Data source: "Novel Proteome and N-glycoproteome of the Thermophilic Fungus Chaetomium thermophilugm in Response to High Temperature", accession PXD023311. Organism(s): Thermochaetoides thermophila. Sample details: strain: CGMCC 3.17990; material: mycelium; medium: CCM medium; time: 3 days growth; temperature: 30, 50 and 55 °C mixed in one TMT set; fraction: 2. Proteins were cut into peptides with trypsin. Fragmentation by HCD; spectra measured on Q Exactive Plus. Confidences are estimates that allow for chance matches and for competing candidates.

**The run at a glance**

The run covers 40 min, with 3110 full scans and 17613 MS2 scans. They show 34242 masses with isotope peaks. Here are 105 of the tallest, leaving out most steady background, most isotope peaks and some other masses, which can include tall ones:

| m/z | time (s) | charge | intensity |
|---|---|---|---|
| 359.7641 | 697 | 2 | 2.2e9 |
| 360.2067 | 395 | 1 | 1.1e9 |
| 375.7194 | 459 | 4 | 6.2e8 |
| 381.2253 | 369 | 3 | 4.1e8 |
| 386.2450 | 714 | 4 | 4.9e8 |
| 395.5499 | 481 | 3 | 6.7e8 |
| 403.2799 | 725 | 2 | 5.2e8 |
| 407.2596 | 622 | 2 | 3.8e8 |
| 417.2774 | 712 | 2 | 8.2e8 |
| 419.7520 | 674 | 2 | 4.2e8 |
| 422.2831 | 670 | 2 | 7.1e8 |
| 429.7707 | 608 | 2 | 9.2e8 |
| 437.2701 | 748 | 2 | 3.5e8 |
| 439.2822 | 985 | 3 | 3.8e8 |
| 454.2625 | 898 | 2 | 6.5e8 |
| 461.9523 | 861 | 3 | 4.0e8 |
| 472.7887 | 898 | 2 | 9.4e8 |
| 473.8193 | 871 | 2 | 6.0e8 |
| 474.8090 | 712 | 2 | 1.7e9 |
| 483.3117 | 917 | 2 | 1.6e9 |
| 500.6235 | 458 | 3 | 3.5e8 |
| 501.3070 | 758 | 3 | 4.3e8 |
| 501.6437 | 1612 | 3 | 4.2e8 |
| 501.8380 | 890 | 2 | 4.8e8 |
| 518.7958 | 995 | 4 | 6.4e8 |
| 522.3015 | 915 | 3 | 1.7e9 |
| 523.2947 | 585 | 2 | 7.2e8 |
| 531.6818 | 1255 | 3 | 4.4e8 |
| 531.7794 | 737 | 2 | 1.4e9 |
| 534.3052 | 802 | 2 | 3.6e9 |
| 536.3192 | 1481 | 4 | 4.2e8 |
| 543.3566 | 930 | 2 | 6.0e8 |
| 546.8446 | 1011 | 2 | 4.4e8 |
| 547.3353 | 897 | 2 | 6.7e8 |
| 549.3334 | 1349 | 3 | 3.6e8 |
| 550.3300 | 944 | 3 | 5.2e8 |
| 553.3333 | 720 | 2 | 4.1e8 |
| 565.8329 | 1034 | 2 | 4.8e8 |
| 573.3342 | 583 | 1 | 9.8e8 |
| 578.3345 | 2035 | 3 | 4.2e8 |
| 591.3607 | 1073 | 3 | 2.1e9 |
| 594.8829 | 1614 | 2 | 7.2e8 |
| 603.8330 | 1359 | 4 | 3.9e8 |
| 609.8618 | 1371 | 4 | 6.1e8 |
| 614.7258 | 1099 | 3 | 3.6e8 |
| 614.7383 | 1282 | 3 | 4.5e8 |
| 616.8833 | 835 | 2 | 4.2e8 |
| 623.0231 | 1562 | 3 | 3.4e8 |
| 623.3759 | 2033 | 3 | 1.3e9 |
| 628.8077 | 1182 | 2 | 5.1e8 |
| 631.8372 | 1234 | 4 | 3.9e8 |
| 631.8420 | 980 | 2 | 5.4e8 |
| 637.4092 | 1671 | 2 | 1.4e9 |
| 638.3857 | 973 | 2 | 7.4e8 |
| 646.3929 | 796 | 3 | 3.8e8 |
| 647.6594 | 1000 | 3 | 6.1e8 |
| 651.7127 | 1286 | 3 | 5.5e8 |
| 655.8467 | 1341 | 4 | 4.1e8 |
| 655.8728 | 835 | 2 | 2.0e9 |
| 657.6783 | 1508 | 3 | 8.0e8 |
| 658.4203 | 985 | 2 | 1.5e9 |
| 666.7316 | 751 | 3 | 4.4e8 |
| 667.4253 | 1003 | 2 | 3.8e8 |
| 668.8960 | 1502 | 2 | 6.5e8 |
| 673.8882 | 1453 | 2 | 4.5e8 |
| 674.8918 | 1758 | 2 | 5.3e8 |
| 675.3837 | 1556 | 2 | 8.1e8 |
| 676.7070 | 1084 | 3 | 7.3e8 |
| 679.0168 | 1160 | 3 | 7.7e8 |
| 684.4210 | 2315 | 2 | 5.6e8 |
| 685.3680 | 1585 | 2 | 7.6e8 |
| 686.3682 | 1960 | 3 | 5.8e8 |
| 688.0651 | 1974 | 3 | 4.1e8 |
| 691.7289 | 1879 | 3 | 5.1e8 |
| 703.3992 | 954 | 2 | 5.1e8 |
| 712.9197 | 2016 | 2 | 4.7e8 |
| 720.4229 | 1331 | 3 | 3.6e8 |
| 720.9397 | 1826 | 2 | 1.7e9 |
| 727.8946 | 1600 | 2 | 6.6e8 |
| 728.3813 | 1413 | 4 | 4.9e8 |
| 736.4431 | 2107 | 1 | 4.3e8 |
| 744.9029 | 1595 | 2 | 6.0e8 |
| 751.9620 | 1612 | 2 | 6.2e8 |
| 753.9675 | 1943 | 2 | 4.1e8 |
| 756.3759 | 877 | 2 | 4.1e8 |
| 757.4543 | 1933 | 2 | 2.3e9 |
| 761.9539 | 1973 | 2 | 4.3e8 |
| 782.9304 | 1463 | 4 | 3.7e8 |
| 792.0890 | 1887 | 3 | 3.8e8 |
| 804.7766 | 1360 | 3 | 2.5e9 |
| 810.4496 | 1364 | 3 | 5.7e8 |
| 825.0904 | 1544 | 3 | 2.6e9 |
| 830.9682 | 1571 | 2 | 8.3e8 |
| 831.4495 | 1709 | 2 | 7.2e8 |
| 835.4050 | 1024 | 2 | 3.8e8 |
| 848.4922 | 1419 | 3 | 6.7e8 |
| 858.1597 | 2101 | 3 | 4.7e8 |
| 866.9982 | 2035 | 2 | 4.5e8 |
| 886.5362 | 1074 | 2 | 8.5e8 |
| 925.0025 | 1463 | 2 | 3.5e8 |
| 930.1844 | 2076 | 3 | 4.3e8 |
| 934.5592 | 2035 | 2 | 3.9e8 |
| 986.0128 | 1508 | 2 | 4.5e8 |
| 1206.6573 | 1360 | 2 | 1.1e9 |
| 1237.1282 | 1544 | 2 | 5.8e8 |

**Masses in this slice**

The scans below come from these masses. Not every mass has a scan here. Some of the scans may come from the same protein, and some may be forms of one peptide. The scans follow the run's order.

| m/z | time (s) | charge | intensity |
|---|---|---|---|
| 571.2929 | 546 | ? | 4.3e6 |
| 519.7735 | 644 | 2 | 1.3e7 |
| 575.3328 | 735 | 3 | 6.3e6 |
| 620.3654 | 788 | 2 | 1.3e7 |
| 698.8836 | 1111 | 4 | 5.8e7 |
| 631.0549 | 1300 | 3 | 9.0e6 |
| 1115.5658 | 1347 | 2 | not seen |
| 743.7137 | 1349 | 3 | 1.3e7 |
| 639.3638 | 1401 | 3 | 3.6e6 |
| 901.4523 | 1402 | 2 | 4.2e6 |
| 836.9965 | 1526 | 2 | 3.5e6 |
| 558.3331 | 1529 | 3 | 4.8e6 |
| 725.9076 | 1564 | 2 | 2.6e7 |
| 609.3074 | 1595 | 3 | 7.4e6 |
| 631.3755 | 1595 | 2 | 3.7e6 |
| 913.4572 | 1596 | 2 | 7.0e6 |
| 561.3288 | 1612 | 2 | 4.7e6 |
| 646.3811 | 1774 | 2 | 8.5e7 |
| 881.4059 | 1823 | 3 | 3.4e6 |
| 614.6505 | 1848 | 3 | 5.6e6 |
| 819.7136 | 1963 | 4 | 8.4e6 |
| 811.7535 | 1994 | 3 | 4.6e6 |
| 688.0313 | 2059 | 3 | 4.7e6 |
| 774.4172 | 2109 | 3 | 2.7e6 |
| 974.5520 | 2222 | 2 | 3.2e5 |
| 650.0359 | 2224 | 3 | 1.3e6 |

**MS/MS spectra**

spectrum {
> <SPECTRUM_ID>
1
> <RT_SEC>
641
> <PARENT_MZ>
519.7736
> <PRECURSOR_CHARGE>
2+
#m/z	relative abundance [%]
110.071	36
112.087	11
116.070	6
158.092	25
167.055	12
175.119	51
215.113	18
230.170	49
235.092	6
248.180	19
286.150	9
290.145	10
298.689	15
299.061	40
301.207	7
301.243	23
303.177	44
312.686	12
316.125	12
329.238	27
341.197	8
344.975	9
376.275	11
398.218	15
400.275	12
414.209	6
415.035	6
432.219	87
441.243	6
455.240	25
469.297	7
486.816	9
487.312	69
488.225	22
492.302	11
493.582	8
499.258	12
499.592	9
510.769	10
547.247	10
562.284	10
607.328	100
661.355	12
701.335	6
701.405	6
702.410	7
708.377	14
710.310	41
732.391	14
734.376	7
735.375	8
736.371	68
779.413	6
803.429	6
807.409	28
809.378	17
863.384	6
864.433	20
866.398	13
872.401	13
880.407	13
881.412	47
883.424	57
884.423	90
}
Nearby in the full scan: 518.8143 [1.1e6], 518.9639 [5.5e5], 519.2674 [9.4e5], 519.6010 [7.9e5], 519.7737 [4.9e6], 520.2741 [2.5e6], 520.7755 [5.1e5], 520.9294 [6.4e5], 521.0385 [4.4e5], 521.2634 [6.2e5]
Assigned peaks: 112.087 immonium R-NH3 | 158.092 y(1)-NH3 | 175.119 y(1) | 215.113 y(2)-NH3 | 230.170 intact tag | 286.150 y(3)-NH3 | 301.243 a(1) | 303.177 y(3) | 329.238 b(1) | 414.209 y(4)-H2O | 432.219 y(4) | 492.302 b(2) | 510.769 parent-H2O 2+ | 547.247 y(5) | 607.328 b(3) | 708.377 a(4) | 710.310 y(6) | 736.371 b(4) | 779.413 a(5) | 807.409 b(5) | 864.433 b(6)
Proposed peptide: [+229.1629]-VYDEAGR
Probability correct: 99%
Protein: Putative pre-mRNA splicing protein (CTHT_0008120, G0RZZ0, Chaetomium thermophilum)

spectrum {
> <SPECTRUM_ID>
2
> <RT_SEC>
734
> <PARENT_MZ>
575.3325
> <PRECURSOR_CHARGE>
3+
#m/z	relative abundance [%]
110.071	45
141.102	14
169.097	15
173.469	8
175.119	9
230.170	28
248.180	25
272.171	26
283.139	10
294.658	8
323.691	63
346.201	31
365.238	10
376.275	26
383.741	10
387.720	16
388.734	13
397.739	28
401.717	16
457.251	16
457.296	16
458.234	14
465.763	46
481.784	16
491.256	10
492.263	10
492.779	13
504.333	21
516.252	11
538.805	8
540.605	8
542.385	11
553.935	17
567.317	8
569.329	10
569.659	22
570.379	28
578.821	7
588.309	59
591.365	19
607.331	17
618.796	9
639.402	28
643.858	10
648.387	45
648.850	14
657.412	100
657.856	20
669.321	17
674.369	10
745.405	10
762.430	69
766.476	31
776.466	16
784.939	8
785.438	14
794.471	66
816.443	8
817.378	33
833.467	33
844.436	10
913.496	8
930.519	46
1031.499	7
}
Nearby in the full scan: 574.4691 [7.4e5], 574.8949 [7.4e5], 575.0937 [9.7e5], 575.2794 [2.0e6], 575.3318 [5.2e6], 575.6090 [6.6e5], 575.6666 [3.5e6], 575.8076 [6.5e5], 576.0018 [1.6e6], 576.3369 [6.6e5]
Assigned peaks: 110.071 immonium H | 141.102 int. PA-CO | 169.097 int. PA | 230.170 intact tag | 283.139 int. PAN | 376.275 y(1) | 388.734 b(5)-H2O 2+ | 397.739 b(5) 2+ | 457.251 y(7)-NH3 2+ | 457.296 b(2) | 465.763 y(7) 2+ | 481.784 b(7) 2+ | 504.333 y(2) | 538.805 b(8) 2+ | 542.385 a(3) | 567.317 b(9) 2+ | 569.329 parent-H2O 3+ | 569.659 parent-NH3 3+ | 570.379 b(3) | 591.365 y(3) | 639.402 b(4)-H2O | 648.387 y(4) | 657.412 b(4) | 745.405 y(5)-NH3 | 762.430 y(5) | 766.476 a(5) | 776.466 b(5)-H2O | 794.471 b(5) | 816.443 y(6)-NH3 | 833.467 y(6) | 913.496 y(7)-NH3 | 930.519 y(7)
Proposed peptide: [+229.1629]-LNISHPANGSQK[+229.1629]
Probability correct: 99%
Protein: 40S ribosomal protein S6 (CTHT_0005340, G0RY43, Chaetomium thermophilum)

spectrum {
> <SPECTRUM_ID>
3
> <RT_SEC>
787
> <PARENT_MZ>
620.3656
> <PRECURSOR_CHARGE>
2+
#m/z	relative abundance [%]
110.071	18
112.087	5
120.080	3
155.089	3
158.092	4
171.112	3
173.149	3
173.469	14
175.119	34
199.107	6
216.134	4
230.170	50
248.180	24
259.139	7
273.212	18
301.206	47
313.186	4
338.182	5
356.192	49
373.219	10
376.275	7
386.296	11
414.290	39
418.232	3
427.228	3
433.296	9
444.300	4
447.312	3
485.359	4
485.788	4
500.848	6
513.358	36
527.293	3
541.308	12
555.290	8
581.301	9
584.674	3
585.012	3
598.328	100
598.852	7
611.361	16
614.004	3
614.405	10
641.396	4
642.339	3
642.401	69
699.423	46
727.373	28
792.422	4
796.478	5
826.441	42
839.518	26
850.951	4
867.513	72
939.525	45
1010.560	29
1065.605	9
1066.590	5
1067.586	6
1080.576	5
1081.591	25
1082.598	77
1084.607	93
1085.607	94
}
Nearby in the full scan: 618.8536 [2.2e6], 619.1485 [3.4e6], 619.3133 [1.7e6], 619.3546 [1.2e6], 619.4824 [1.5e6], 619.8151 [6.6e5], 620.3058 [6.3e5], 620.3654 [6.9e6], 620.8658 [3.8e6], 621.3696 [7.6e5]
Assigned peaks: 112.087 immonium R-NH3 | 158.092 y(1)-NH3 | 171.112 int. PT-CO | 175.119 y(1) | 199.107 int. PT | 230.170 intact tag | 259.139 y(2)-NH3 | 273.212 a(1) | 301.206 b(1) | 356.192 y(3)-NH3 | 373.219 y(3) | 386.296 a(2) | 414.290 b(2) | 427.228 y(4)-NH3 | 485.359 a(3) | 513.358 b(3) | 541.308 y(5) | 581.301 y(6)-NH3 | 598.328 y(6) | 611.361 parent-H2O 2+ | 614.405 a(4) | 642.401 b(4) | 699.423 b(5) | 727.373 y(7) | 796.478 b(6) | 826.441 y(8) | 839.518 a(7) | 867.513 b(7) | 939.525 y(9) | 1065.605 b(9)
Proposed peptide: [+229.1629]-AIVEGPAPTR
Probability correct: 99%
Protein: Peroxisomal biogenesis factor 3-like protein (CTHT_0023210, G0S4R0, Chaetomium thermophilum)

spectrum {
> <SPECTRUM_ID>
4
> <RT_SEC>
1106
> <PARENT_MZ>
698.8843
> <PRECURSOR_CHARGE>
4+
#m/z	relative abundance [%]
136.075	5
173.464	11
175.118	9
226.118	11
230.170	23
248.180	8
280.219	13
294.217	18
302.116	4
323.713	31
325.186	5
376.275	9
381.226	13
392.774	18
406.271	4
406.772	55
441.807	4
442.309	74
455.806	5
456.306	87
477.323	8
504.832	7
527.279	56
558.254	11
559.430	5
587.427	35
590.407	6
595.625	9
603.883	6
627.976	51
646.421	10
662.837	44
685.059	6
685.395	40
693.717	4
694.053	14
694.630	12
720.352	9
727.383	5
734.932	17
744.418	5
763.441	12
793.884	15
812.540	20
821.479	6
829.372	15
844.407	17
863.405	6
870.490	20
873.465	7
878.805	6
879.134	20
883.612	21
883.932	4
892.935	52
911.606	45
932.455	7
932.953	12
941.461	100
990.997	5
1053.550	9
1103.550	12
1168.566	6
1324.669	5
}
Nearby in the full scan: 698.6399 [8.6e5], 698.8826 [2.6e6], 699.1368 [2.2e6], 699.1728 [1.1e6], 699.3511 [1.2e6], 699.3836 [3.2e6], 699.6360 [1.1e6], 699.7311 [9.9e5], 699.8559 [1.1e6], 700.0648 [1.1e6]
Assigned peaks: 136.075 immonium Y | 175.118 y(1) | 226.118 int. PQ | 230.170 intact tag | 294.217 b(1) 2+ | 323.713 y(3) 2+ | 325.186 int. PQV | 381.226 y(4) 2+ | 406.772 b(3) 2+ | 456.306 b(4) 2+ | 504.832 b(5) 2+ | 527.279 y(6) 2+ | 558.254 int. PPTFD | 559.430 a(1) | 587.427 b(1) | 595.625 y(13) 3+ | 603.883 b(7) 2+ | 627.976 y(14) 3+ | 646.421 y(3) | 662.837 y(9) 2+ | 694.630 parent-NH3 4+ | 720.352 y(10) 2+ | 734.932 b(9) 2+ | 744.418 y(4)-NH3 | 763.441 b(10) 2+ | 793.884 y(11) 2+ | 812.540 b(3) | 844.407 y(12) 2+ | 870.490 b(12) 2+ | 873.465 b(17) 3+ | 883.612 a(4) | 883.932 y(13)-H2O 2+ | 892.935 y(13) 2+ | 911.606 b(4) | 932.455 y(14)-H2O 2+ | 932.953 y(14)-NH3 2+ | 941.461 y(14) 2+ | 990.997 y(15) 2+ | 1053.550 y(6) | 1103.550 y(17) 2+ | 1324.669 y(9)
Proposed peptide: [+229.1629]-K[+229.1629]PQVPPTFDGVDYEDNK[+229.1629]R
Probability correct: 99%
Protein: Uncharacterized protein (CTHT_0060200, G0SEZ1, Chaetomium thermophilum)

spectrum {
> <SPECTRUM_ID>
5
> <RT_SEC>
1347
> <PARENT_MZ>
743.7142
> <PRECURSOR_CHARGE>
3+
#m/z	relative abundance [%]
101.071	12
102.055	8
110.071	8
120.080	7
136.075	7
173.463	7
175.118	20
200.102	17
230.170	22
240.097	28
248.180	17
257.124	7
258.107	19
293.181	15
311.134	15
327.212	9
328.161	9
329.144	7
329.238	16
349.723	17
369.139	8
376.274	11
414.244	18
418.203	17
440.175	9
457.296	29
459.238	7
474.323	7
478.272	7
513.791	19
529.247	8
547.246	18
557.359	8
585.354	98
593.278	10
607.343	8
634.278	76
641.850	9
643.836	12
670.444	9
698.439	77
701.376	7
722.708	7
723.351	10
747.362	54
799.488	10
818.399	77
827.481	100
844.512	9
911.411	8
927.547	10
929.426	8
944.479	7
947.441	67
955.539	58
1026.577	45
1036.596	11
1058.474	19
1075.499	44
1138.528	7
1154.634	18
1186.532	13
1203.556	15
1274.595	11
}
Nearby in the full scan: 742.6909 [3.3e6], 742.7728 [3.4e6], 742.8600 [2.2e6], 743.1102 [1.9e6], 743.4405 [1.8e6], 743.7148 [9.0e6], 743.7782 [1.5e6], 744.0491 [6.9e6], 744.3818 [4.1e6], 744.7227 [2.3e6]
Assigned peaks: 101.071 immonium Q | 102.055 immonium E | 175.118 y(1) | 200.102 int. QA | 230.170 intact tag | 240.097 int. EQ-H2O | 257.124 int. QQ | 258.107 int. EQ | 311.134 int. EQA-H2O | 328.161 int. QAQ | 329.144 int. EQA | 329.238 b(1) | 418.203 y(3) | 457.296 b(2) | 547.246 y(4) | 557.359 a(3) | 585.354 b(3) | 593.278 y(10)-H2O 2+ | 634.278 y(5) | 670.444 a(4) | 698.439 b(4) | 747.362 y(6) | 799.488 a(5) | 818.399 y(7) | 827.481 b(5) | 927.547 a(6) | 929.426 y(8)-H2O | 947.441 y(8) | 955.539 b(6) | 1026.577 b(7) | 1058.474 y(9)-NH3 | 1075.499 y(9) | 1154.634 b(8) | 1186.532 y(10)-NH3 | 1203.556 y(10) | 1274.595 y(11)
Proposed peptide: [+229.1629]-VQQLEQAQQEALSENER
Probability correct: 99%
Protein: BZIP domain-containing protein (CTHT_0012120, G0S127, Chaetomium thermophilum)

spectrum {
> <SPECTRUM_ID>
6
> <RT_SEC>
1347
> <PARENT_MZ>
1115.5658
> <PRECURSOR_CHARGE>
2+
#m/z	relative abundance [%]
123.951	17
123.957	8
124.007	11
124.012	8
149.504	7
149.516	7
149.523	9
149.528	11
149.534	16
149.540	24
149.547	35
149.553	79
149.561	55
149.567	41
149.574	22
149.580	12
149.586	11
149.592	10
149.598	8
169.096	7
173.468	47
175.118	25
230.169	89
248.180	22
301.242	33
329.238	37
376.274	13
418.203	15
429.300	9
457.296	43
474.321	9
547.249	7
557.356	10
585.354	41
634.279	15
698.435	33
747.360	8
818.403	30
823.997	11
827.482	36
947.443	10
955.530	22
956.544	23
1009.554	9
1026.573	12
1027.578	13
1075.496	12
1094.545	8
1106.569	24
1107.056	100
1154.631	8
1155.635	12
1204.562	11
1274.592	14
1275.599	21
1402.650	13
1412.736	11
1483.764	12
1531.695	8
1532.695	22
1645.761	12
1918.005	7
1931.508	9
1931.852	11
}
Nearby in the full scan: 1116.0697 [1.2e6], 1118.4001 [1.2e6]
Assigned peaks: 175.118 y(1) | 230.169 intact tag | 301.242 a(1) | 329.238 b(1) | 418.203 y(3) | 429.300 a(2) | 457.296 b(2) | 547.249 y(4) | 557.356 a(3) | 585.354 b(3) | 634.279 y(5) | 698.435 b(4) | 747.360 y(6) | 818.403 y(7) | 827.482 b(5) | 947.443 y(8) | 955.530 b(6) | 1009.554 b(7)-NH3 | 1026.573 b(7) | 1027.578 b(7) isotope | 1075.496 y(9) | 1154.631 b(8) | 1155.635 b(8) isotope | 1274.592 y(11) | 1275.599 y(11) isotope | 1402.650 y(12) | 1531.695 y(13) | 1532.695 y(13) isotope
Proposed peptide: [+229.1629]-VQQLEQAQQEALSENER isolated at M+1
Probability correct: 80%
Competing matches: [+229.1629]-VQQLEQAQ[+0.9840]QEALSENER (10%)
Protein: BZIP domain-containing protein (CTHT_0012120, G0S127, Chaetomium thermophilum)

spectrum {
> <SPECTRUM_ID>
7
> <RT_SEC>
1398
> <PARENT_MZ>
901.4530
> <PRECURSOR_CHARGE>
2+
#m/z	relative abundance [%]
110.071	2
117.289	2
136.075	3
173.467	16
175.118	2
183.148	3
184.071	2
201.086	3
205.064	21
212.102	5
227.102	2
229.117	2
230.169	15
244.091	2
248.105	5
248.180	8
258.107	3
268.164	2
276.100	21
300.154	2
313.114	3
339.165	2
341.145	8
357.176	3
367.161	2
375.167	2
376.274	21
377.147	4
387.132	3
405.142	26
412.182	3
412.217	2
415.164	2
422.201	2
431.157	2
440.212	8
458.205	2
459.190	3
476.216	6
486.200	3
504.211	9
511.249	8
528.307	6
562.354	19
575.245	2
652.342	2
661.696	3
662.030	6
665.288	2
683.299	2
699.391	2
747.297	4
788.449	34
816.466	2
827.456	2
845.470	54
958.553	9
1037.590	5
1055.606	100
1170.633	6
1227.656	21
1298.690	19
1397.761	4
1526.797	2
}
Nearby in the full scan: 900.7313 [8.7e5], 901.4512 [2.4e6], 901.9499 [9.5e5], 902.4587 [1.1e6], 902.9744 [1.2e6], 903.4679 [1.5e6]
Assigned peaks: 201.086 int. AE | 205.064 b(2) | 212.102 b(3)-CH4SO | 227.102 int. PE | 229.117 int. EV | 230.169 intact tag | 244.091 int. AGD | 248.105 a(3) | 258.107 int. GAE | 268.164 int. PLG | 276.100 b(3) | 300.154 int. AEV | 341.145 b(4)-CH4SO | 357.176 int. GAEV | 376.274 y(1) | 377.147 a(4) | 387.132 b(4)-H2O | 405.142 b(4) | 440.212 b(5)-CH4SO | 476.216 a(5) | 486.200 b(5)-H2O | 504.211 b(5) | 511.249 b(6)-CH4SO | 528.307 y(7) 2+ | 562.354 y(2) | 575.245 b(6) | 683.299 b(8)-CH4SO | 747.297 b(8) | 788.449 y(4) | 827.456 y(5)-H2O | 845.470 y(5) | 958.553 y(6) | 1037.590 y(7)-H2O | 1055.606 y(7) | 1170.633 y(8) | 1227.656 y(9) | 1298.690 y(10) | 1397.761 y(11) | 1526.797 y(12)
Proposed peptide: M[+15.9949]GAEVAGDPLGPEWK[+229.1629]
Probability correct: 99%
Protein: 40S ribosomal protein S6 (CTHT_0005340, G0RY43, Chaetomium thermophilum)

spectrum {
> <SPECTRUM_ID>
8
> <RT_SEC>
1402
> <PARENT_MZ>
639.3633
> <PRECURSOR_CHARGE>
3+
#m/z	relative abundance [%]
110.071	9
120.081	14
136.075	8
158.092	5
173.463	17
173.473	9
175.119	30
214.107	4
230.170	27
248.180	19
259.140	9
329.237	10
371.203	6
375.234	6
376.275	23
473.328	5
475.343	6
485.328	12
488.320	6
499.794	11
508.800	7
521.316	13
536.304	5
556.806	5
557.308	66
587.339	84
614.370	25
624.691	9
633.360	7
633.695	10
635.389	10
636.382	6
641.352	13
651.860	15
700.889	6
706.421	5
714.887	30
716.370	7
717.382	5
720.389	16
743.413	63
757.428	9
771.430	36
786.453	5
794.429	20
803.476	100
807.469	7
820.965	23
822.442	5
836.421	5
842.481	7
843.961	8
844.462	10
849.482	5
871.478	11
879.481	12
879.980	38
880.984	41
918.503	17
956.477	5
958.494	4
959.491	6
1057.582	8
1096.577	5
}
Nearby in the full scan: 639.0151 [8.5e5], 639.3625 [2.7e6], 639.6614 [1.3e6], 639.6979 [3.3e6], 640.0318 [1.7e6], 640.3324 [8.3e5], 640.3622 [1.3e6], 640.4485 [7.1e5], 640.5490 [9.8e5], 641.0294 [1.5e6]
Assigned peaks: 120.081 immonium F | 158.092 y(1)-NH3 | 175.119 y(1) | 230.170 intact tag | 259.140 y(2)-NH3 | 329.237 b(1) | 371.203 int. VRD | 375.234 y(3) | 485.328 b(3) | 488.320 y(4) | 499.794 b(7) 2+ | 557.308 b(8) 2+ | 587.339 y(10) 2+ | 614.370 b(4) | 633.360 parent-H2O 3+ | 633.695 parent-H2O 3+ isotope | 635.389 y(5) | 641.352 b(10) 2+ | 651.860 y(11) 2+ | 706.421 y(6) | 714.887 b(11) 2+ | 743.413 b(5) | 771.430 b(12) 2+ | 786.453 y(7)-NH3 | 794.429 y(14) 2+ | 803.476 y(7) | 820.965 b(13) 2+ | 842.481 b(6) | 871.478 b(14) 2+ | 918.503 y(8) | 1057.582 y(9)-NH3 | 1096.577 b(8)-NH3
Proposed peptide: [+229.1629]-VGVEEVRDPAFLVTR
Probability correct: 99%
Protein: U3 small nucleolar ribonucleoprotein protein IMP3 (CTHT_0052200, G0SDL4, Chaetomium thermophilum)

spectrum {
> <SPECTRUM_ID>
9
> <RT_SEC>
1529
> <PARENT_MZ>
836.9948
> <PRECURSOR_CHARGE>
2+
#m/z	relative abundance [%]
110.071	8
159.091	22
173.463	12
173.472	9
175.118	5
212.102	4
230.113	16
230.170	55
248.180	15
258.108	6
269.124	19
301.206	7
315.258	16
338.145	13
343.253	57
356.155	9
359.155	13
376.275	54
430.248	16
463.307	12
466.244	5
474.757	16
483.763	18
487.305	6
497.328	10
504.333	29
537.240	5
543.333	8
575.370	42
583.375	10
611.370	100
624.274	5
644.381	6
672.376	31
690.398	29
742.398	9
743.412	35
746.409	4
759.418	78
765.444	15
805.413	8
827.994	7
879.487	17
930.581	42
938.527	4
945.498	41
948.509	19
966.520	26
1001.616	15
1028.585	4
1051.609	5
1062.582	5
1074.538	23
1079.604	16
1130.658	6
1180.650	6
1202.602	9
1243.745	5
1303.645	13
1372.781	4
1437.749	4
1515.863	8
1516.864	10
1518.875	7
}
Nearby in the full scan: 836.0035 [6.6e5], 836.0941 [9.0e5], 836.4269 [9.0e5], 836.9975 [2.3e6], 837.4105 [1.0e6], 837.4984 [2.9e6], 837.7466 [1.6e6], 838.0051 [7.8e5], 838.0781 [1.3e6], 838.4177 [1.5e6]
Assigned peaks: 230.170 intact tag | 301.206 b(1) | 376.275 y(1) | 430.248 b(2) | 463.307 y(2) | 543.333 b(3) | 644.381 a(4) | 672.376 b(4) | 743.412 b(5) | 827.994 parent-H2O 2+ | 930.581 y(7) | 1001.616 y(8) | 1130.658 y(9) | 1243.745 y(10) | 1372.781 y(11)
Proposed peptide: [+229.1629]-AELEAPGSLLSK[+229.1629]
Probability correct: 99%
Protein: Dynein heavy chain, cytoplasmic (CTHT_0038920, G0S3U5, Chaetomium thermophilum)

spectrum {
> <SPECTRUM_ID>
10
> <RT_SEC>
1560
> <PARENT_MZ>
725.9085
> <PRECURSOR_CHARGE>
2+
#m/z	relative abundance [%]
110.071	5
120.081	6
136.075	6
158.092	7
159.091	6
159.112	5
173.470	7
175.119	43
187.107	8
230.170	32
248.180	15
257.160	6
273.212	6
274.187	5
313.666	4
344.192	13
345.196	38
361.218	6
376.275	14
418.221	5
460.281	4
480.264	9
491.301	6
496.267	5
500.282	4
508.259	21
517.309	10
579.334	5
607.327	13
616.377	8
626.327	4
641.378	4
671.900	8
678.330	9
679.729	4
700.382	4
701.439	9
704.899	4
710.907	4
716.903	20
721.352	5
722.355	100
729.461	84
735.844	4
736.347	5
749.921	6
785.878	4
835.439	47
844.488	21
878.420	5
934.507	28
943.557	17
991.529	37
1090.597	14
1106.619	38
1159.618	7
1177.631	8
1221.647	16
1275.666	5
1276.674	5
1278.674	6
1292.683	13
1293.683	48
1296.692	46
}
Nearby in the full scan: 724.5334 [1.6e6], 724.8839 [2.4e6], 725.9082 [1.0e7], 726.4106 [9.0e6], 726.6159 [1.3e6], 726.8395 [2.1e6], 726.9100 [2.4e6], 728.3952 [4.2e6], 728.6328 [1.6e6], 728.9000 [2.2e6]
Assigned peaks: 136.075 immonium Y | 158.092 y(1)-NH3 | 159.112 int. VS-CO | 175.119 y(1) | 187.107 int. VS | 230.170 intact tag | 257.160 y(2)-NH3 | 274.187 y(2) | 344.192 y(3)-NH3 | 345.196 b(1) | 361.218 y(3) | 480.264 a(2) | 500.282 y(5)-NH3 | 508.259 b(2) | 517.309 y(5) | 579.334 a(3) | 607.327 b(3) | 616.377 y(6) | 716.903 parent-H2O 2+ | 722.355 b(4) | 729.461 y(7) | 835.439 b(5) | 844.488 y(8) | 934.507 b(6) | 943.557 y(9) | 991.529 b(7) | 1090.597 b(8) | 1106.619 y(10) | 1159.618 b(9)-H2O | 1177.631 b(9)
Proposed peptide: [+229.1629]-DYVDLVGVSVR
Probability correct: 99%
Protein: enoyl-[acyl-carrier-protein] reductase (CTHT_0013250, G0S1D9, Chaetomium thermophilum)

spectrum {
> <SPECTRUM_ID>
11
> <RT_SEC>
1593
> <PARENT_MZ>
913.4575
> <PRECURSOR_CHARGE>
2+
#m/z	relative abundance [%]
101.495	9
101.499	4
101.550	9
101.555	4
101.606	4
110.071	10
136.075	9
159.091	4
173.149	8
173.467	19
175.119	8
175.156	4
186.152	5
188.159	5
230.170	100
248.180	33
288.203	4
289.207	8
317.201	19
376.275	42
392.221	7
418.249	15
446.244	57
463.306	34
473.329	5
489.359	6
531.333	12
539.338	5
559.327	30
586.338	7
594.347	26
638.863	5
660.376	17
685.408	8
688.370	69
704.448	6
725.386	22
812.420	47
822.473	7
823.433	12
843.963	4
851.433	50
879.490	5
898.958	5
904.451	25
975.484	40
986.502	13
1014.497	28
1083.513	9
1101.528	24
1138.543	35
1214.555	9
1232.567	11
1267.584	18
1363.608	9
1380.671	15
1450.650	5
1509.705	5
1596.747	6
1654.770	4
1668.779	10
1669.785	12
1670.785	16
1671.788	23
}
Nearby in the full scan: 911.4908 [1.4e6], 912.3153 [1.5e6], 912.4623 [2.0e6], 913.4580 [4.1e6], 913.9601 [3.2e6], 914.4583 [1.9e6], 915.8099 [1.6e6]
Assigned peaks: 136.075 immonium Y | 230.170 intact tag | 289.207 a(1) | 317.201 b(1) | 376.275 y(1) | 418.249 a(2) | 446.244 b(2) | 463.306 y(2) | 531.333 a(3) | 559.327 b(3) | 594.347 y(3) | 660.376 a(4) | 688.370 b(4) | 725.386 y(4) | 812.420 y(5) | 823.433 a(5) | 851.433 b(5) | 904.451 parent-H2O 2+ | 975.484 y(6) | 986.502 a(6) | 1014.497 b(6) | 1083.513 b(7)-H2O | 1101.528 b(7) | 1138.543 y(7) | 1214.555 b(8)-H2O | 1232.567 b(8) | 1267.584 y(8) | 1363.608 b(9) | 1380.671 y(9) | 1450.650 b(10) | 1509.705 y(10)
Proposed peptide: [+229.1629]-SELEYYSMMSK[+229.1629]
Probability correct: 99%
Protein: 60S ribosomal protein l30-like protein (CTHT_0063820, G0SEI0, Chaetomium thermophilum)

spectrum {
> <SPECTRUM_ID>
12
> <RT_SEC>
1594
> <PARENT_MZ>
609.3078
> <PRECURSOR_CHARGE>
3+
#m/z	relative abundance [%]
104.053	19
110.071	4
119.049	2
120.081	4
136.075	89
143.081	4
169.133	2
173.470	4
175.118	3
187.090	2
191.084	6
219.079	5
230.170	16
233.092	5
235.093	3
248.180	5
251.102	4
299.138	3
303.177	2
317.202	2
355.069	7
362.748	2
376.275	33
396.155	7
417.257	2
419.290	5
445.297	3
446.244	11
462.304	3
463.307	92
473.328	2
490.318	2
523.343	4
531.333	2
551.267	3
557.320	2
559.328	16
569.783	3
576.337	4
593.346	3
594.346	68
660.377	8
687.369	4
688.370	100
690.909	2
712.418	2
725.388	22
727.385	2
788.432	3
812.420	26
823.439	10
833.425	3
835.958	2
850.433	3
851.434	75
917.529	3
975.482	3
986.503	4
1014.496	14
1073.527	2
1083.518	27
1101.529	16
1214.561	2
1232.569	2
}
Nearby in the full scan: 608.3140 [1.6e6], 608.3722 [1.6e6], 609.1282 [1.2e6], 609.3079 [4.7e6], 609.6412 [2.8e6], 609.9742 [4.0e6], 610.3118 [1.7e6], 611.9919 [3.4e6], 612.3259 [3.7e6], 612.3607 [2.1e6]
Same neutral mass as scan 11, at another charge and at about the same time. Shared peaks include scan 11's b(7), b(8), y(1), y(2), y(3), y(4), y(5) and y(6).
Assigned peaks: 104.053 immonium M | 136.075 immonium Y | 191.084 int. SM-CO | 219.079 int. SM | 230.170 intact tag | 233.092 int. YS-H2O | 251.102 int. YS | 317.202 b(1) | 376.275 y(1) | 445.297 y(2)-H2O | 446.244 b(2) | 463.307 y(2) | 531.333 a(3) | 559.328 b(3) | 576.337 y(3)-H2O | 594.346 y(3) | 660.377 a(4) | 688.370 b(4) | 725.388 y(4) | 812.420 y(5) | 823.439 a(5) | 833.425 b(5)-H2O | 851.434 b(5) | 975.482 y(6) | 986.503 a(6) | 1014.496 b(6) | 1073.527 a(7) | 1083.518 b(7)-H2O | 1101.529 b(7) | 1214.561 b(8)-H2O | 1232.569 b(8)
Proposed peptide: [+229.1629]-SELEYYSMMSK[+229.1629]
Probability correct: 99%
Protein: 60S ribosomal protein l30-like protein (CTHT_0063820, G0SEI0, Chaetomium thermophilum)

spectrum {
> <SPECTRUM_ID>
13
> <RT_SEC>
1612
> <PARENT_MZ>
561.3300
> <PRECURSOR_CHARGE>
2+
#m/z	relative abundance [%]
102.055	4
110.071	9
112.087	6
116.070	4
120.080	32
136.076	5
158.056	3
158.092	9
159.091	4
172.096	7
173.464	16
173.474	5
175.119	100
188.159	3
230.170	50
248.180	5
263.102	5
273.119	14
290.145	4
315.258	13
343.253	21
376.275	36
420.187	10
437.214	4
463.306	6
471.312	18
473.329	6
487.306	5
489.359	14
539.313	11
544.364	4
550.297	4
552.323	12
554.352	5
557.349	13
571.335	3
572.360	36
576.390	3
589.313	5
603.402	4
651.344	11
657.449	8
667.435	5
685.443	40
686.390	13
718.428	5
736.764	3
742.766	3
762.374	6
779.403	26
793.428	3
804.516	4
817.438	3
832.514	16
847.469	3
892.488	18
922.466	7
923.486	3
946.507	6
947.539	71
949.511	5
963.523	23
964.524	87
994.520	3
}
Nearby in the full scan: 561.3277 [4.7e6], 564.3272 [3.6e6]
Assigned peaks: 112.087 immonium R-NH3 | 120.080 immonium F | 158.092 y(1)-NH3 | 175.119 y(1) | 230.170 intact tag | 263.102 int. FD | 273.119 y(2)-NH3 | 290.145 y(2) | 315.258 a(1) | 343.253 b(1) | 420.187 y(3)-NH3 | 437.214 y(3) | 471.312 b(2) | 544.364 a(3) | 550.297 y(4) | 552.323 parent-H2O 2+ | 554.352 b(3)-H2O | 572.360 b(3) | 651.344 y(5) | 657.449 a(4) | 667.435 b(4)-H2O | 685.443 b(4) | 762.374 y(6)-NH3 | 779.403 y(6) | 804.516 a(5) | 832.514 b(5) | 947.539 b(6)
Proposed peptide: [+229.1629]-LQTLFDR
Probability correct: 99%
Protein: Dynein heavy chain, cytoplasmic (CTHT_0038920, G0S3U5, Chaetomium thermophilum)

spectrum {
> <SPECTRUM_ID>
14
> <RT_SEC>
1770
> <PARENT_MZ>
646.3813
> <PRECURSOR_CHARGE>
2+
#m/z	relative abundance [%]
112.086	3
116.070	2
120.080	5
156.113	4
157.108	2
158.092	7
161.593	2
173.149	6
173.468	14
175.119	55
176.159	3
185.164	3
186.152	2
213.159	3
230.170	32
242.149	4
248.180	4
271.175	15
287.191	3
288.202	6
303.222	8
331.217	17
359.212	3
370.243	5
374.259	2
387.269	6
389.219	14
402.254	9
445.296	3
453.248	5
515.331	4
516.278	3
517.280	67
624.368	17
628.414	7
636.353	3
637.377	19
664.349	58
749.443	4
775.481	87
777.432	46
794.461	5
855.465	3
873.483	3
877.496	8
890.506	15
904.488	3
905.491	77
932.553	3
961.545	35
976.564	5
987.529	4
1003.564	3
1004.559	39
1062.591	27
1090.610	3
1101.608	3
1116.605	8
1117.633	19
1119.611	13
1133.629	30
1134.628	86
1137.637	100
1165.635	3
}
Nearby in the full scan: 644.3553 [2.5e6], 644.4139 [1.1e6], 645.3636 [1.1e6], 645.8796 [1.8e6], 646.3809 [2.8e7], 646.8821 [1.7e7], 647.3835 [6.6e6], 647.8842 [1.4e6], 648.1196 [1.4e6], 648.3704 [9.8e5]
Assigned peaks: 112.086 immonium R-NH3 | 120.080 immonium F | 157.108 y(1)-H2O | 158.092 y(1)-NH3 | 175.119 y(1) | 185.164 int. VL-CO | 213.159 int. VL | 230.170 intact tag | 242.149 int. LQ | 271.175 y(2)-NH3 | 288.202 y(2) | 303.222 a(1) | 331.217 b(1) | 370.243 y(3)-NH3 | 374.259 a(2) | 387.269 y(3) | 389.219 int. FLQ | 402.254 b(2) | 515.331 y(4) | 517.280 b(3) | 628.414 y(5) | 636.353 a(4) | 637.377 parent-H2O 2+ | 664.349 b(4) | 749.443 a(5) | 775.481 y(6) | 777.432 b(5) | 873.483 y(7)-NH3 | 877.496 a(6) | 890.506 y(7) | 905.491 b(6) | 961.545 y(8) | 976.564 a(7) | 987.529 b(7)-NH3 | 1004.559 b(7) | 1117.633 b(8)
Proposed peptide: [+229.1629]-TADFLQVLR
Probability correct: 99%
Protein: Arp2/3 complex 34 kDa subunit (CTHT_0003440, G0RZM0, Chaetomium thermophilum)

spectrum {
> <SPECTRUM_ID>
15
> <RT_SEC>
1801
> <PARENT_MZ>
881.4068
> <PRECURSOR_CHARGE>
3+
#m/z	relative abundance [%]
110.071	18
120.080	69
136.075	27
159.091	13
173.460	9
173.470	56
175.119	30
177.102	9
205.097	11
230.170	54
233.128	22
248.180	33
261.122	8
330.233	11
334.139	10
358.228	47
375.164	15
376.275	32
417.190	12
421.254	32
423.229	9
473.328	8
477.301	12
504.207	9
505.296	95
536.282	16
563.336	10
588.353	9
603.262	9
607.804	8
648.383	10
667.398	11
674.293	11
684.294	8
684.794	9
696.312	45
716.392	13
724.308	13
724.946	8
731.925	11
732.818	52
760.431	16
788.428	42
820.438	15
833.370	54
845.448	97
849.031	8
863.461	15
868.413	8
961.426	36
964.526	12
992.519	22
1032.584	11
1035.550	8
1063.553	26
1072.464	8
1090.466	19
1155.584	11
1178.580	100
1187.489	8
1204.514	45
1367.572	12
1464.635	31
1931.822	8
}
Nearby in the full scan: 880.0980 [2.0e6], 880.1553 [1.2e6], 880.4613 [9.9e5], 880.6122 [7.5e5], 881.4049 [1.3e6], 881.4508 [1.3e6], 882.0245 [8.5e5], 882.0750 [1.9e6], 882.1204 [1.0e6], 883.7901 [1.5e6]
Assigned peaks: 110.071 immonium H | 120.080 immonium F | 136.075 immonium Y | 159.091 immonium W | 175.119 y(1) | 177.102 int. GF-CO | 205.097 int. GF | 230.170 intact tag | 233.128 int. PY-CO | 261.122 int. PY | 330.233 a(1) | 334.139 int. FAD | 358.228 b(1) | 375.164 int. PYN | 417.190 y(6) 2+ | 421.254 y(3) | 477.301 a(2) | 504.207 int. PYNE | 505.296 b(2) | 536.282 y(4) | 674.293 int. PWGFAD | 684.294 y(10) 2+ | 684.794 y(10) 2+ isotope | 696.312 y(5) | 724.308 y(11)-NH3 2+ | 732.818 y(11) 2+ | 760.431 a(4) | 788.428 b(4) | 833.370 y(6) | 845.448 b(5) | 961.426 y(7) | 964.526 a(6) | 992.519 b(6) | 1063.553 b(7) | 1072.464 y(8)-H2O | 1090.466 y(8) | 1178.580 b(8) | 1187.489 y(9)-NH3 | 1204.514 y(9) | 1367.572 y(10) | 1464.635 y(11)
Proposed peptide: [+229.1629]-QFPWGFADPYNEQHC[+57.0215]DFVR
Probability correct: 99%
Protein: Putative GTP binding protein (CTHT_0012160, G0S131, Chaetomium thermophilum)

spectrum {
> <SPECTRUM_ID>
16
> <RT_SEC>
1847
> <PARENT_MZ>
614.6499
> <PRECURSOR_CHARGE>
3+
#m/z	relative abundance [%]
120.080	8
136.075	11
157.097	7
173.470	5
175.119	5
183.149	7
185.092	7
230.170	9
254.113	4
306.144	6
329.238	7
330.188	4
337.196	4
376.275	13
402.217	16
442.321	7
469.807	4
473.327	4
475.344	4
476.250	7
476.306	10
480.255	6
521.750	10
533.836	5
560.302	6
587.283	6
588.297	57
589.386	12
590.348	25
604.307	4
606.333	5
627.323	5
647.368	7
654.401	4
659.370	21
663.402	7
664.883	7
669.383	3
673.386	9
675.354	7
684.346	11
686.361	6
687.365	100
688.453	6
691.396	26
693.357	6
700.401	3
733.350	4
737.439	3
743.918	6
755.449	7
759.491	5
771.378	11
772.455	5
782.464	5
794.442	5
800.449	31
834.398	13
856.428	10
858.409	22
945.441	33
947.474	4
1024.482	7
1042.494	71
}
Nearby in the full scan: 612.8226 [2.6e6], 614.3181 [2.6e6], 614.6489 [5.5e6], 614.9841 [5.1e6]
Assigned peaks: 120.080 immonium F | 157.097 int. PS-CO | 175.119 y(1) | 185.092 int. PS | 230.170 intact tag | 306.144 int. FGT | 402.217 b(2) | 480.255 y(4) | 521.750 y(10) 2+ | 560.302 a(3) | 588.297 b(3) | 627.323 y(5) | 659.370 a(4) | 684.346 y(6) | 687.365 b(4) | 771.378 y(7) | 772.455 a(5) | 800.449 b(5) | 858.409 y(8) | 945.441 y(9) | 1024.482 y(10)-H2O | 1042.494 y(10)
Proposed peptide: [+229.1629]-GDWVIPSSSGFGTFR
Probability correct: 99%
Protein: enoyl-[acyl-carrier-protein] reductase (CTHT_0013250, G0S1D9, Chaetomium thermophilum)

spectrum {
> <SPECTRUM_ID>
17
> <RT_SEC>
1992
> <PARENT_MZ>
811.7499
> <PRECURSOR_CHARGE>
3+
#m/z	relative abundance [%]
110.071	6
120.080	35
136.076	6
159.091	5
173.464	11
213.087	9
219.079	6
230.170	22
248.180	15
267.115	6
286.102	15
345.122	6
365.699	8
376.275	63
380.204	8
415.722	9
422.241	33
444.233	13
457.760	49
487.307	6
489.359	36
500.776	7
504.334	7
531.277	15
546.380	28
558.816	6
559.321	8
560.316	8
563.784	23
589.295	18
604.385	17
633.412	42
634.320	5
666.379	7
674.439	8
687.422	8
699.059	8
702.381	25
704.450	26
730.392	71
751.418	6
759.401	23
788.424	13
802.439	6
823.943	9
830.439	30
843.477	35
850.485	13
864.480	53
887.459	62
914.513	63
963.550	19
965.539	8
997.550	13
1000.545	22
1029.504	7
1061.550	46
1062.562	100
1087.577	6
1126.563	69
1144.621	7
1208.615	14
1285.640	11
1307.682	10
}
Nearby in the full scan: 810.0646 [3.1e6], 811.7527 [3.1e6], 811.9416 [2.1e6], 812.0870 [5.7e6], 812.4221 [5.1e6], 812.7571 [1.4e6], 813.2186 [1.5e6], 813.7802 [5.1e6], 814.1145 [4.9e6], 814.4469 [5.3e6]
Assigned peaks: 120.080 immonium F | 136.076 immonium Y | 230.170 intact tag | 376.275 y(1) | 487.307 b(3) | 489.359 y(2) | 563.784 y(7) 2+ | 604.385 y(3) | 687.422 y(4)-CH4SO | 730.392 b(5) | 751.418 y(4) | 843.477 b(6) | 850.485 y(5)-CH4SO | 914.513 b(7) | 997.550 b(8)-CH4SO | 1029.504 y(6) | 1061.550 b(8) | 1062.562 y(7)-CH4SO | 1126.563 y(7) | 1144.621 b(9)-CH4SO | 1208.615 b(9) | 1307.682 b(10)
Proposed peptide: [+229.1629]-GISQDLAM[+15.9949]FVPDYM[+15.9949]DIK[+229.1629]
Probability correct: 99%
Protein: Uncharacterized protein (CTHT_0017340, G0S2I4, Chaetomium thermophilum)

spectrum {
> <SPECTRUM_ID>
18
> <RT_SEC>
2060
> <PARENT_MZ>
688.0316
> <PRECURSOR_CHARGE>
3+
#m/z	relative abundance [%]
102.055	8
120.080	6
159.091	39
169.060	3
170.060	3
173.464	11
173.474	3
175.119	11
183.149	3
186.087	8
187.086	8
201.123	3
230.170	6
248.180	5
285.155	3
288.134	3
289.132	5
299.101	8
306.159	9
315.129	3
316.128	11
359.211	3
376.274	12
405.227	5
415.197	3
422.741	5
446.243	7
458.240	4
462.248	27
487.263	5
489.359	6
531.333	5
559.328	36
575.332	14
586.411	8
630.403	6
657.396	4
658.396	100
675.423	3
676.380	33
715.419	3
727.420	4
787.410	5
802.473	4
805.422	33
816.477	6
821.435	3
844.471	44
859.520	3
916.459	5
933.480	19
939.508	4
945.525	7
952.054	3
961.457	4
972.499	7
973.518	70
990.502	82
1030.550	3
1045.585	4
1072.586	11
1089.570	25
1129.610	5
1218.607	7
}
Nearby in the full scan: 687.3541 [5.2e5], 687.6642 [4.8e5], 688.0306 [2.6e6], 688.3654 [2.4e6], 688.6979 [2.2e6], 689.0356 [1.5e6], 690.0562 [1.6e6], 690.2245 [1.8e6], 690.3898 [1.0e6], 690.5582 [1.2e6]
Assigned peaks: 102.055 immonium E | 159.091 immonium W | 175.119 y(1) | 186.087 int. GQ | 201.123 int. SL | 230.170 intact tag | 285.155 int. VGQ | 288.134 int. WE-CO | 289.132 y(2)-NH3 | 306.159 y(2) | 315.129 int. GQE | 316.128 int. WE | 359.211 b(1) | 405.227 y(3) | 415.197 int. VWE | 446.243 b(2) | 458.240 y(8)-H2O 2+ | 462.248 y(4) | 531.333 a(3) | 559.328 b(3) | 575.332 y(5) | 630.403 a(4) | 658.396 b(4) | 676.380 y(6) | 787.410 y(7)-H2O | 805.422 y(7) | 816.477 a(5) | 844.471 b(5) | 916.459 y(8)-NH3 | 933.480 y(8) | 945.525 a(6) | 972.499 y(9)-H2O | 973.518 b(6) | 990.502 y(9) | 1072.586 b(7) | 1089.570 y(10) | 1129.610 b(8) | 1218.607 y(11)
Proposed peptide: [+229.1629]-ESLVWEVGQETLGVMR
Probability correct: 99%
Protein: D-lactate dehydrogenase (cytochrome) (CTHT_0012930, G0S1A7, Chaetomium thermophilum)

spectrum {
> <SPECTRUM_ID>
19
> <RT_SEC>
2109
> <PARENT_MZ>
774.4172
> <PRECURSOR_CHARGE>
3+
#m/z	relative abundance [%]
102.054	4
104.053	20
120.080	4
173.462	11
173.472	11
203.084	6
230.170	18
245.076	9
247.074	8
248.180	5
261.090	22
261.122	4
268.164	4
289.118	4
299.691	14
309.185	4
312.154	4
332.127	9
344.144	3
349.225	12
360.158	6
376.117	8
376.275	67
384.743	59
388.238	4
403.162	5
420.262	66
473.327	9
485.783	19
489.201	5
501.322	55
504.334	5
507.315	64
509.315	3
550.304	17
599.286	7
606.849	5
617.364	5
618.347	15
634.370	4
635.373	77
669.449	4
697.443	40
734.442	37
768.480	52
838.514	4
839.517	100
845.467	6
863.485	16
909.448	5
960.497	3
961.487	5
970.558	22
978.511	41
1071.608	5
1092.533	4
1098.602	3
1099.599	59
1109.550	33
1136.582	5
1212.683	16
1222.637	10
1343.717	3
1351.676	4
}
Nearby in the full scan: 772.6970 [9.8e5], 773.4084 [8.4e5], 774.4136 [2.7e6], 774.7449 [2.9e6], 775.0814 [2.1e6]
Assigned peaks: 102.054 immonium E | 104.053 immonium M | 203.084 int. AM | 230.170 intact tag | 245.076 int. DE | 247.074 int. MD | 261.090 int. ME | 268.164 int. GIP | 332.127 int. AME | 344.144 int. DEV | 360.158 int. IMD | 376.117 int. MDE | 376.275 y(1) | 388.238 b(2) | 403.162 int. AAME | 473.327 a(3) | 489.201 int. EIMD | 501.322 b(3) | 507.315 y(2) | 599.286 int. PVAAME | 617.364 y(3)-H2O | 618.347 y(3)-NH3 | 635.373 y(3) | 669.449 a(5) | 697.443 b(5) | 734.442 y(4) | 768.480 b(6) | 839.517 b(7) | 845.467 y(5)-H2O | 863.485 y(5) | 960.497 y(6)-H2O | 961.487 y(6)-NH3 | 970.558 b(8) | 978.511 y(6) | 1071.608 a(9) | 1092.533 y(7)-NH3 | 1099.599 b(9) | 1109.550 y(7) | 1212.683 b(10) | 1222.637 y(8) | 1343.717 b(11) | 1351.676 y(9)
Proposed peptide: [+229.1629]-TGIPVAAMEIMDEVQMK[+229.1629]
Probability correct: 99%
Protein: D-lactate dehydrogenase (cytochrome) (CTHT_0012930, G0S1A7, Chaetomium thermophilum)

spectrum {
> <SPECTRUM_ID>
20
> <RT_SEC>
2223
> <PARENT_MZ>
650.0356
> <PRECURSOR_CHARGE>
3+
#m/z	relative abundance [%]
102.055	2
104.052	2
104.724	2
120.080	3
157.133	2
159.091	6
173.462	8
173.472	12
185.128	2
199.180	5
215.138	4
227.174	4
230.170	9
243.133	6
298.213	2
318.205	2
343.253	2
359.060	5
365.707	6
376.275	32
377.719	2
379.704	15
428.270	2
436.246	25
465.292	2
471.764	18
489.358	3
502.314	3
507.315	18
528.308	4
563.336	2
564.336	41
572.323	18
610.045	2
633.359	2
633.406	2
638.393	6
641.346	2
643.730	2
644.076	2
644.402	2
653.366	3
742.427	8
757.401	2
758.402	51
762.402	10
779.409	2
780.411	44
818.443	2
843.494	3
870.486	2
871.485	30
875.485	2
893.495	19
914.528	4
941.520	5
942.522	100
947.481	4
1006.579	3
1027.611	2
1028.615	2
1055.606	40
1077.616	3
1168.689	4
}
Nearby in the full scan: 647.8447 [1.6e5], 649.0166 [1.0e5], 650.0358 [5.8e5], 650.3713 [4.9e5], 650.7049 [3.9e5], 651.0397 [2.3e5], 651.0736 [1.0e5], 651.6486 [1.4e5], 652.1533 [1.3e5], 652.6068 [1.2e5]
Assigned peaks: 102.055 immonium E | 104.052 immonium M | 157.133 int. LA-CO | 159.091 immonium W | 185.128 int. LA | 199.180 int. LL-CO | 215.138 int. LE-CO | 227.174 int. LL | 230.170 intact tag | 243.133 int. LE | 298.213 int. LAL | 343.253 b(1) | 376.275 y(1) | 507.315 y(2) | 564.336 y(3) | 572.323 b(3) | 633.359 y(4)-H2O | 758.402 b(4) | 762.402 y(5)-H2O | 780.411 y(5) | 843.494 a(5) | 871.485 b(5) | 875.485 y(6)-H2O | 893.495 y(6) | 914.528 a(6) | 942.522 b(6) | 1006.579 y(7) | 1027.611 a(7) | 1055.606 b(7) | 1077.616 y(8) | 1168.689 b(8)
Proposed peptide: [+229.1629]-INDWLALLESGMK[+229.1629]
Probability correct: 99%
Protein: Dynein heavy chain, cytoplasmic (CTHT_0038920, G0S3U5, Chaetomium thermophilum)

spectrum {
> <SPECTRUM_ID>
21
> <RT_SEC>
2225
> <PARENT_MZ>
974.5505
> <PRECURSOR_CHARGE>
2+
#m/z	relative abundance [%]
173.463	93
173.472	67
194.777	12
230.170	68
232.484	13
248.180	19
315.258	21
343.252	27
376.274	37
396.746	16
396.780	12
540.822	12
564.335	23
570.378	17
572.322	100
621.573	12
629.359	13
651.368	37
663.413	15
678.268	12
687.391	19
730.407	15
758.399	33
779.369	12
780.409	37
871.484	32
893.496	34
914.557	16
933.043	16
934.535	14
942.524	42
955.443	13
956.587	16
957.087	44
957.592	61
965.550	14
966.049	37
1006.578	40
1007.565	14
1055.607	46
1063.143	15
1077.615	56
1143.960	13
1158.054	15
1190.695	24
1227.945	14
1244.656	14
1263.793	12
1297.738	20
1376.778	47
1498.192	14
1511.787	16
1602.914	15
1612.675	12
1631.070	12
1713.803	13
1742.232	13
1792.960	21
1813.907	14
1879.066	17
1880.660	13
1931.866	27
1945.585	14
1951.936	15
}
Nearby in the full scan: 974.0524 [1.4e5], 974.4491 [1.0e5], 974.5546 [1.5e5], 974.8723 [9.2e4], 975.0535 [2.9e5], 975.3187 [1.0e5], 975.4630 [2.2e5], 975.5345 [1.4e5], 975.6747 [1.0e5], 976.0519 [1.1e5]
Same neutral mass as scan 20, at another charge and at about the same time. The peaks in common include scan 20's b(6), b(7), y(1), y(3), y(5), y(6), y(7) and y(8).
Assigned peaks: 230.170 intact tag | 315.258 a(1) | 343.252 b(1) | 376.274 y(1) | 564.335 y(3) | 572.322 b(3) | 651.368 y(4) | 730.407 a(4) | 758.399 b(4) | 780.409 y(5) | 871.484 b(5) | 893.496 y(6) | 942.524 b(6) | 965.550 parent-H2O 2+ | 1006.578 y(7) | 1055.607 b(7) | 1077.615 y(8) | 1190.695 y(9) | 1297.738 b(9) | 1376.778 y(10)
Proposed peptide: [+229.1629]-INDWLALLESGMK[+229.1629]
Probability correct: 99%
Protein: Dynein heavy chain, cytoplasmic (CTHT_0038920, G0S3U5, Chaetomium thermophilum)

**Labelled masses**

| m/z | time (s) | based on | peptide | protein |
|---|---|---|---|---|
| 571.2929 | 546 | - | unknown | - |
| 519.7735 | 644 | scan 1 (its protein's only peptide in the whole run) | [+229.1629]-VYDEAGR | Putative pre-mRNA splicing protein (G0RZZ0) (rests on one peptide) |
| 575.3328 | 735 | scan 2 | [+229.1629]-LNISHPANGSQK[+229.1629] | 40S ribosomal protein S6 (G0RY43) |
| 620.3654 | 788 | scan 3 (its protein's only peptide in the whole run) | [+229.1629]-AIVEGPAPTR | Peroxisomal biogenesis factor 3-like protein (G0S4R0) (rests on one peptide) |
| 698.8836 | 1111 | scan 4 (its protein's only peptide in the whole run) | [+229.1629]-K[+229.1629]PQVPPTFDGVDYEDNK[+229.1629]R | Uncharacterized protein (G0SEZ1) (rests on one peptide) |
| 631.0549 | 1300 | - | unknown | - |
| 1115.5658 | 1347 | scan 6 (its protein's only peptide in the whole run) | [+229.1629]-VQQLEQAQQEALSENER isolated at M+1 (uncertain) | BZIP domain-containing protein (G0S127) (rests on one peptide) |
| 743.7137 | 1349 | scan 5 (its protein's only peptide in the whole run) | [+229.1629]-VQQLEQAQQEALSENER | BZIP domain-containing protein (G0S127) (rests on one peptide) |
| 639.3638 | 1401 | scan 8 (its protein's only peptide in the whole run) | [+229.1629]-VGVEEVRDPAFLVTR | U3 small nucleolar ribonucleoprotein protein IMP3 (G0SDL4) (rests on one peptide) |
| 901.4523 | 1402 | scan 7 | M[+15.9949]GAEVAGDPLGPEWK[+229.1629] | 40S ribosomal protein S6 (G0RY43) |
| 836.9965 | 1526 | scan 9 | [+229.1629]-AELEAPGSLLSK[+229.1629] | Dynein heavy chain, cytoplasmic (G0S3U5) |
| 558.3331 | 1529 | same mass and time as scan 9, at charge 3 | [+229.1629]-AELEAPGSLLSK[+229.1629] | Dynein heavy chain, cytoplasmic (G0S3U5) |
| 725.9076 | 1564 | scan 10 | [+229.1629]-DYVDLVGVSVR | enoyl-[acyl-carrier-protein] reductase (G0S1D9) |
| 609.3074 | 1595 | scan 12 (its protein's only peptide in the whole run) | [+229.1629]-SELEYYSMMSK[+229.1629] | 60S ribosomal protein l30-like protein (G0SEI0) (rests on one peptide) |
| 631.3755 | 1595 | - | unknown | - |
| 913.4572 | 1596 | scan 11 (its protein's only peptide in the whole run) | [+229.1629]-SELEYYSMMSK[+229.1629] | 60S ribosomal protein l30-like protein (G0SEI0) (rests on one peptide) |
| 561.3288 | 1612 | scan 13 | [+229.1629]-LQTLFDR | Dynein heavy chain, cytoplasmic (G0S3U5) |
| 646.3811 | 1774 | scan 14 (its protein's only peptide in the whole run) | [+229.1629]-TADFLQVLR | Arp2/3 complex 34 kDa subunit (G0RZM0) (rests on one peptide) |
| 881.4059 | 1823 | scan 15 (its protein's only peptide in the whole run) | [+229.1629]-QFPWGFADPYNEQHC[+57.0215]DFVR | Putative GTP binding protein (G0S131) (rests on one peptide) |
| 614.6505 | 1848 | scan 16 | [+229.1629]-GDWVIPSSSGFGTFR | enoyl-[acyl-carrier-protein] reductase (G0S1D9) |
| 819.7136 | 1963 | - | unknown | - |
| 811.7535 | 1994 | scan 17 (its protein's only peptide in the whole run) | [+229.1629]-GISQDLAM[+15.9949]FVPDYM[+15.9949]DIK[+229.1629] | Uncharacterized protein (G0S2I4) (rests on one peptide) |
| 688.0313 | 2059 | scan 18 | [+229.1629]-ESLVWEVGQETLGVMR | D-lactate dehydrogenase (cytochrome) (G0S1A7) |
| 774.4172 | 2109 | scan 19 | [+229.1629]-TGIPVAAMEIMDEVQMK[+229.1629] | D-lactate dehydrogenase (cytochrome) (G0S1A7) |
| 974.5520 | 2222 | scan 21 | [+229.1629]-INDWLALLESGMK[+229.1629] | Dynein heavy chain, cytoplasmic (G0S3U5) |
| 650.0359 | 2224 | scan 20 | [+229.1629]-INDWLALLESGMK[+229.1629] | Dynein heavy chain, cytoplasmic (G0S3U5) |

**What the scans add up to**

- Scans 2 and 7: 2 peptides of 40S ribosomal protein S6 (CTHT_0005340, G0RY43, Chaetomium thermophilum). These scans cover residues 3-14 and 32-46 of its 239 residues.
- Scans 9, 13, 20 and 21: 3 peptides of Dynein heavy chain, cytoplasmic (CTHT_0038920, G0S3U5, Chaetomium thermophilum). These scans cover residues 56-67, 1788-1800 and 1866-1872 of its 4413 residues.
- Scans 10 and 16: 2 peptides of enoyl-[acyl-carrier-protein] reductase (CTHT_0013250, G0S1D9, Chaetomium thermophilum). These scans cover residues 152-166 and 211-221 of its 439 residues.
- Scans 18 and 19: 2 peptides of D-lactate dehydrogenase (cytochrome) (CTHT_0012930, G0S1A7, Chaetomium thermophilum). These scans cover residues 242-258 and 428-443 of its 465 residues.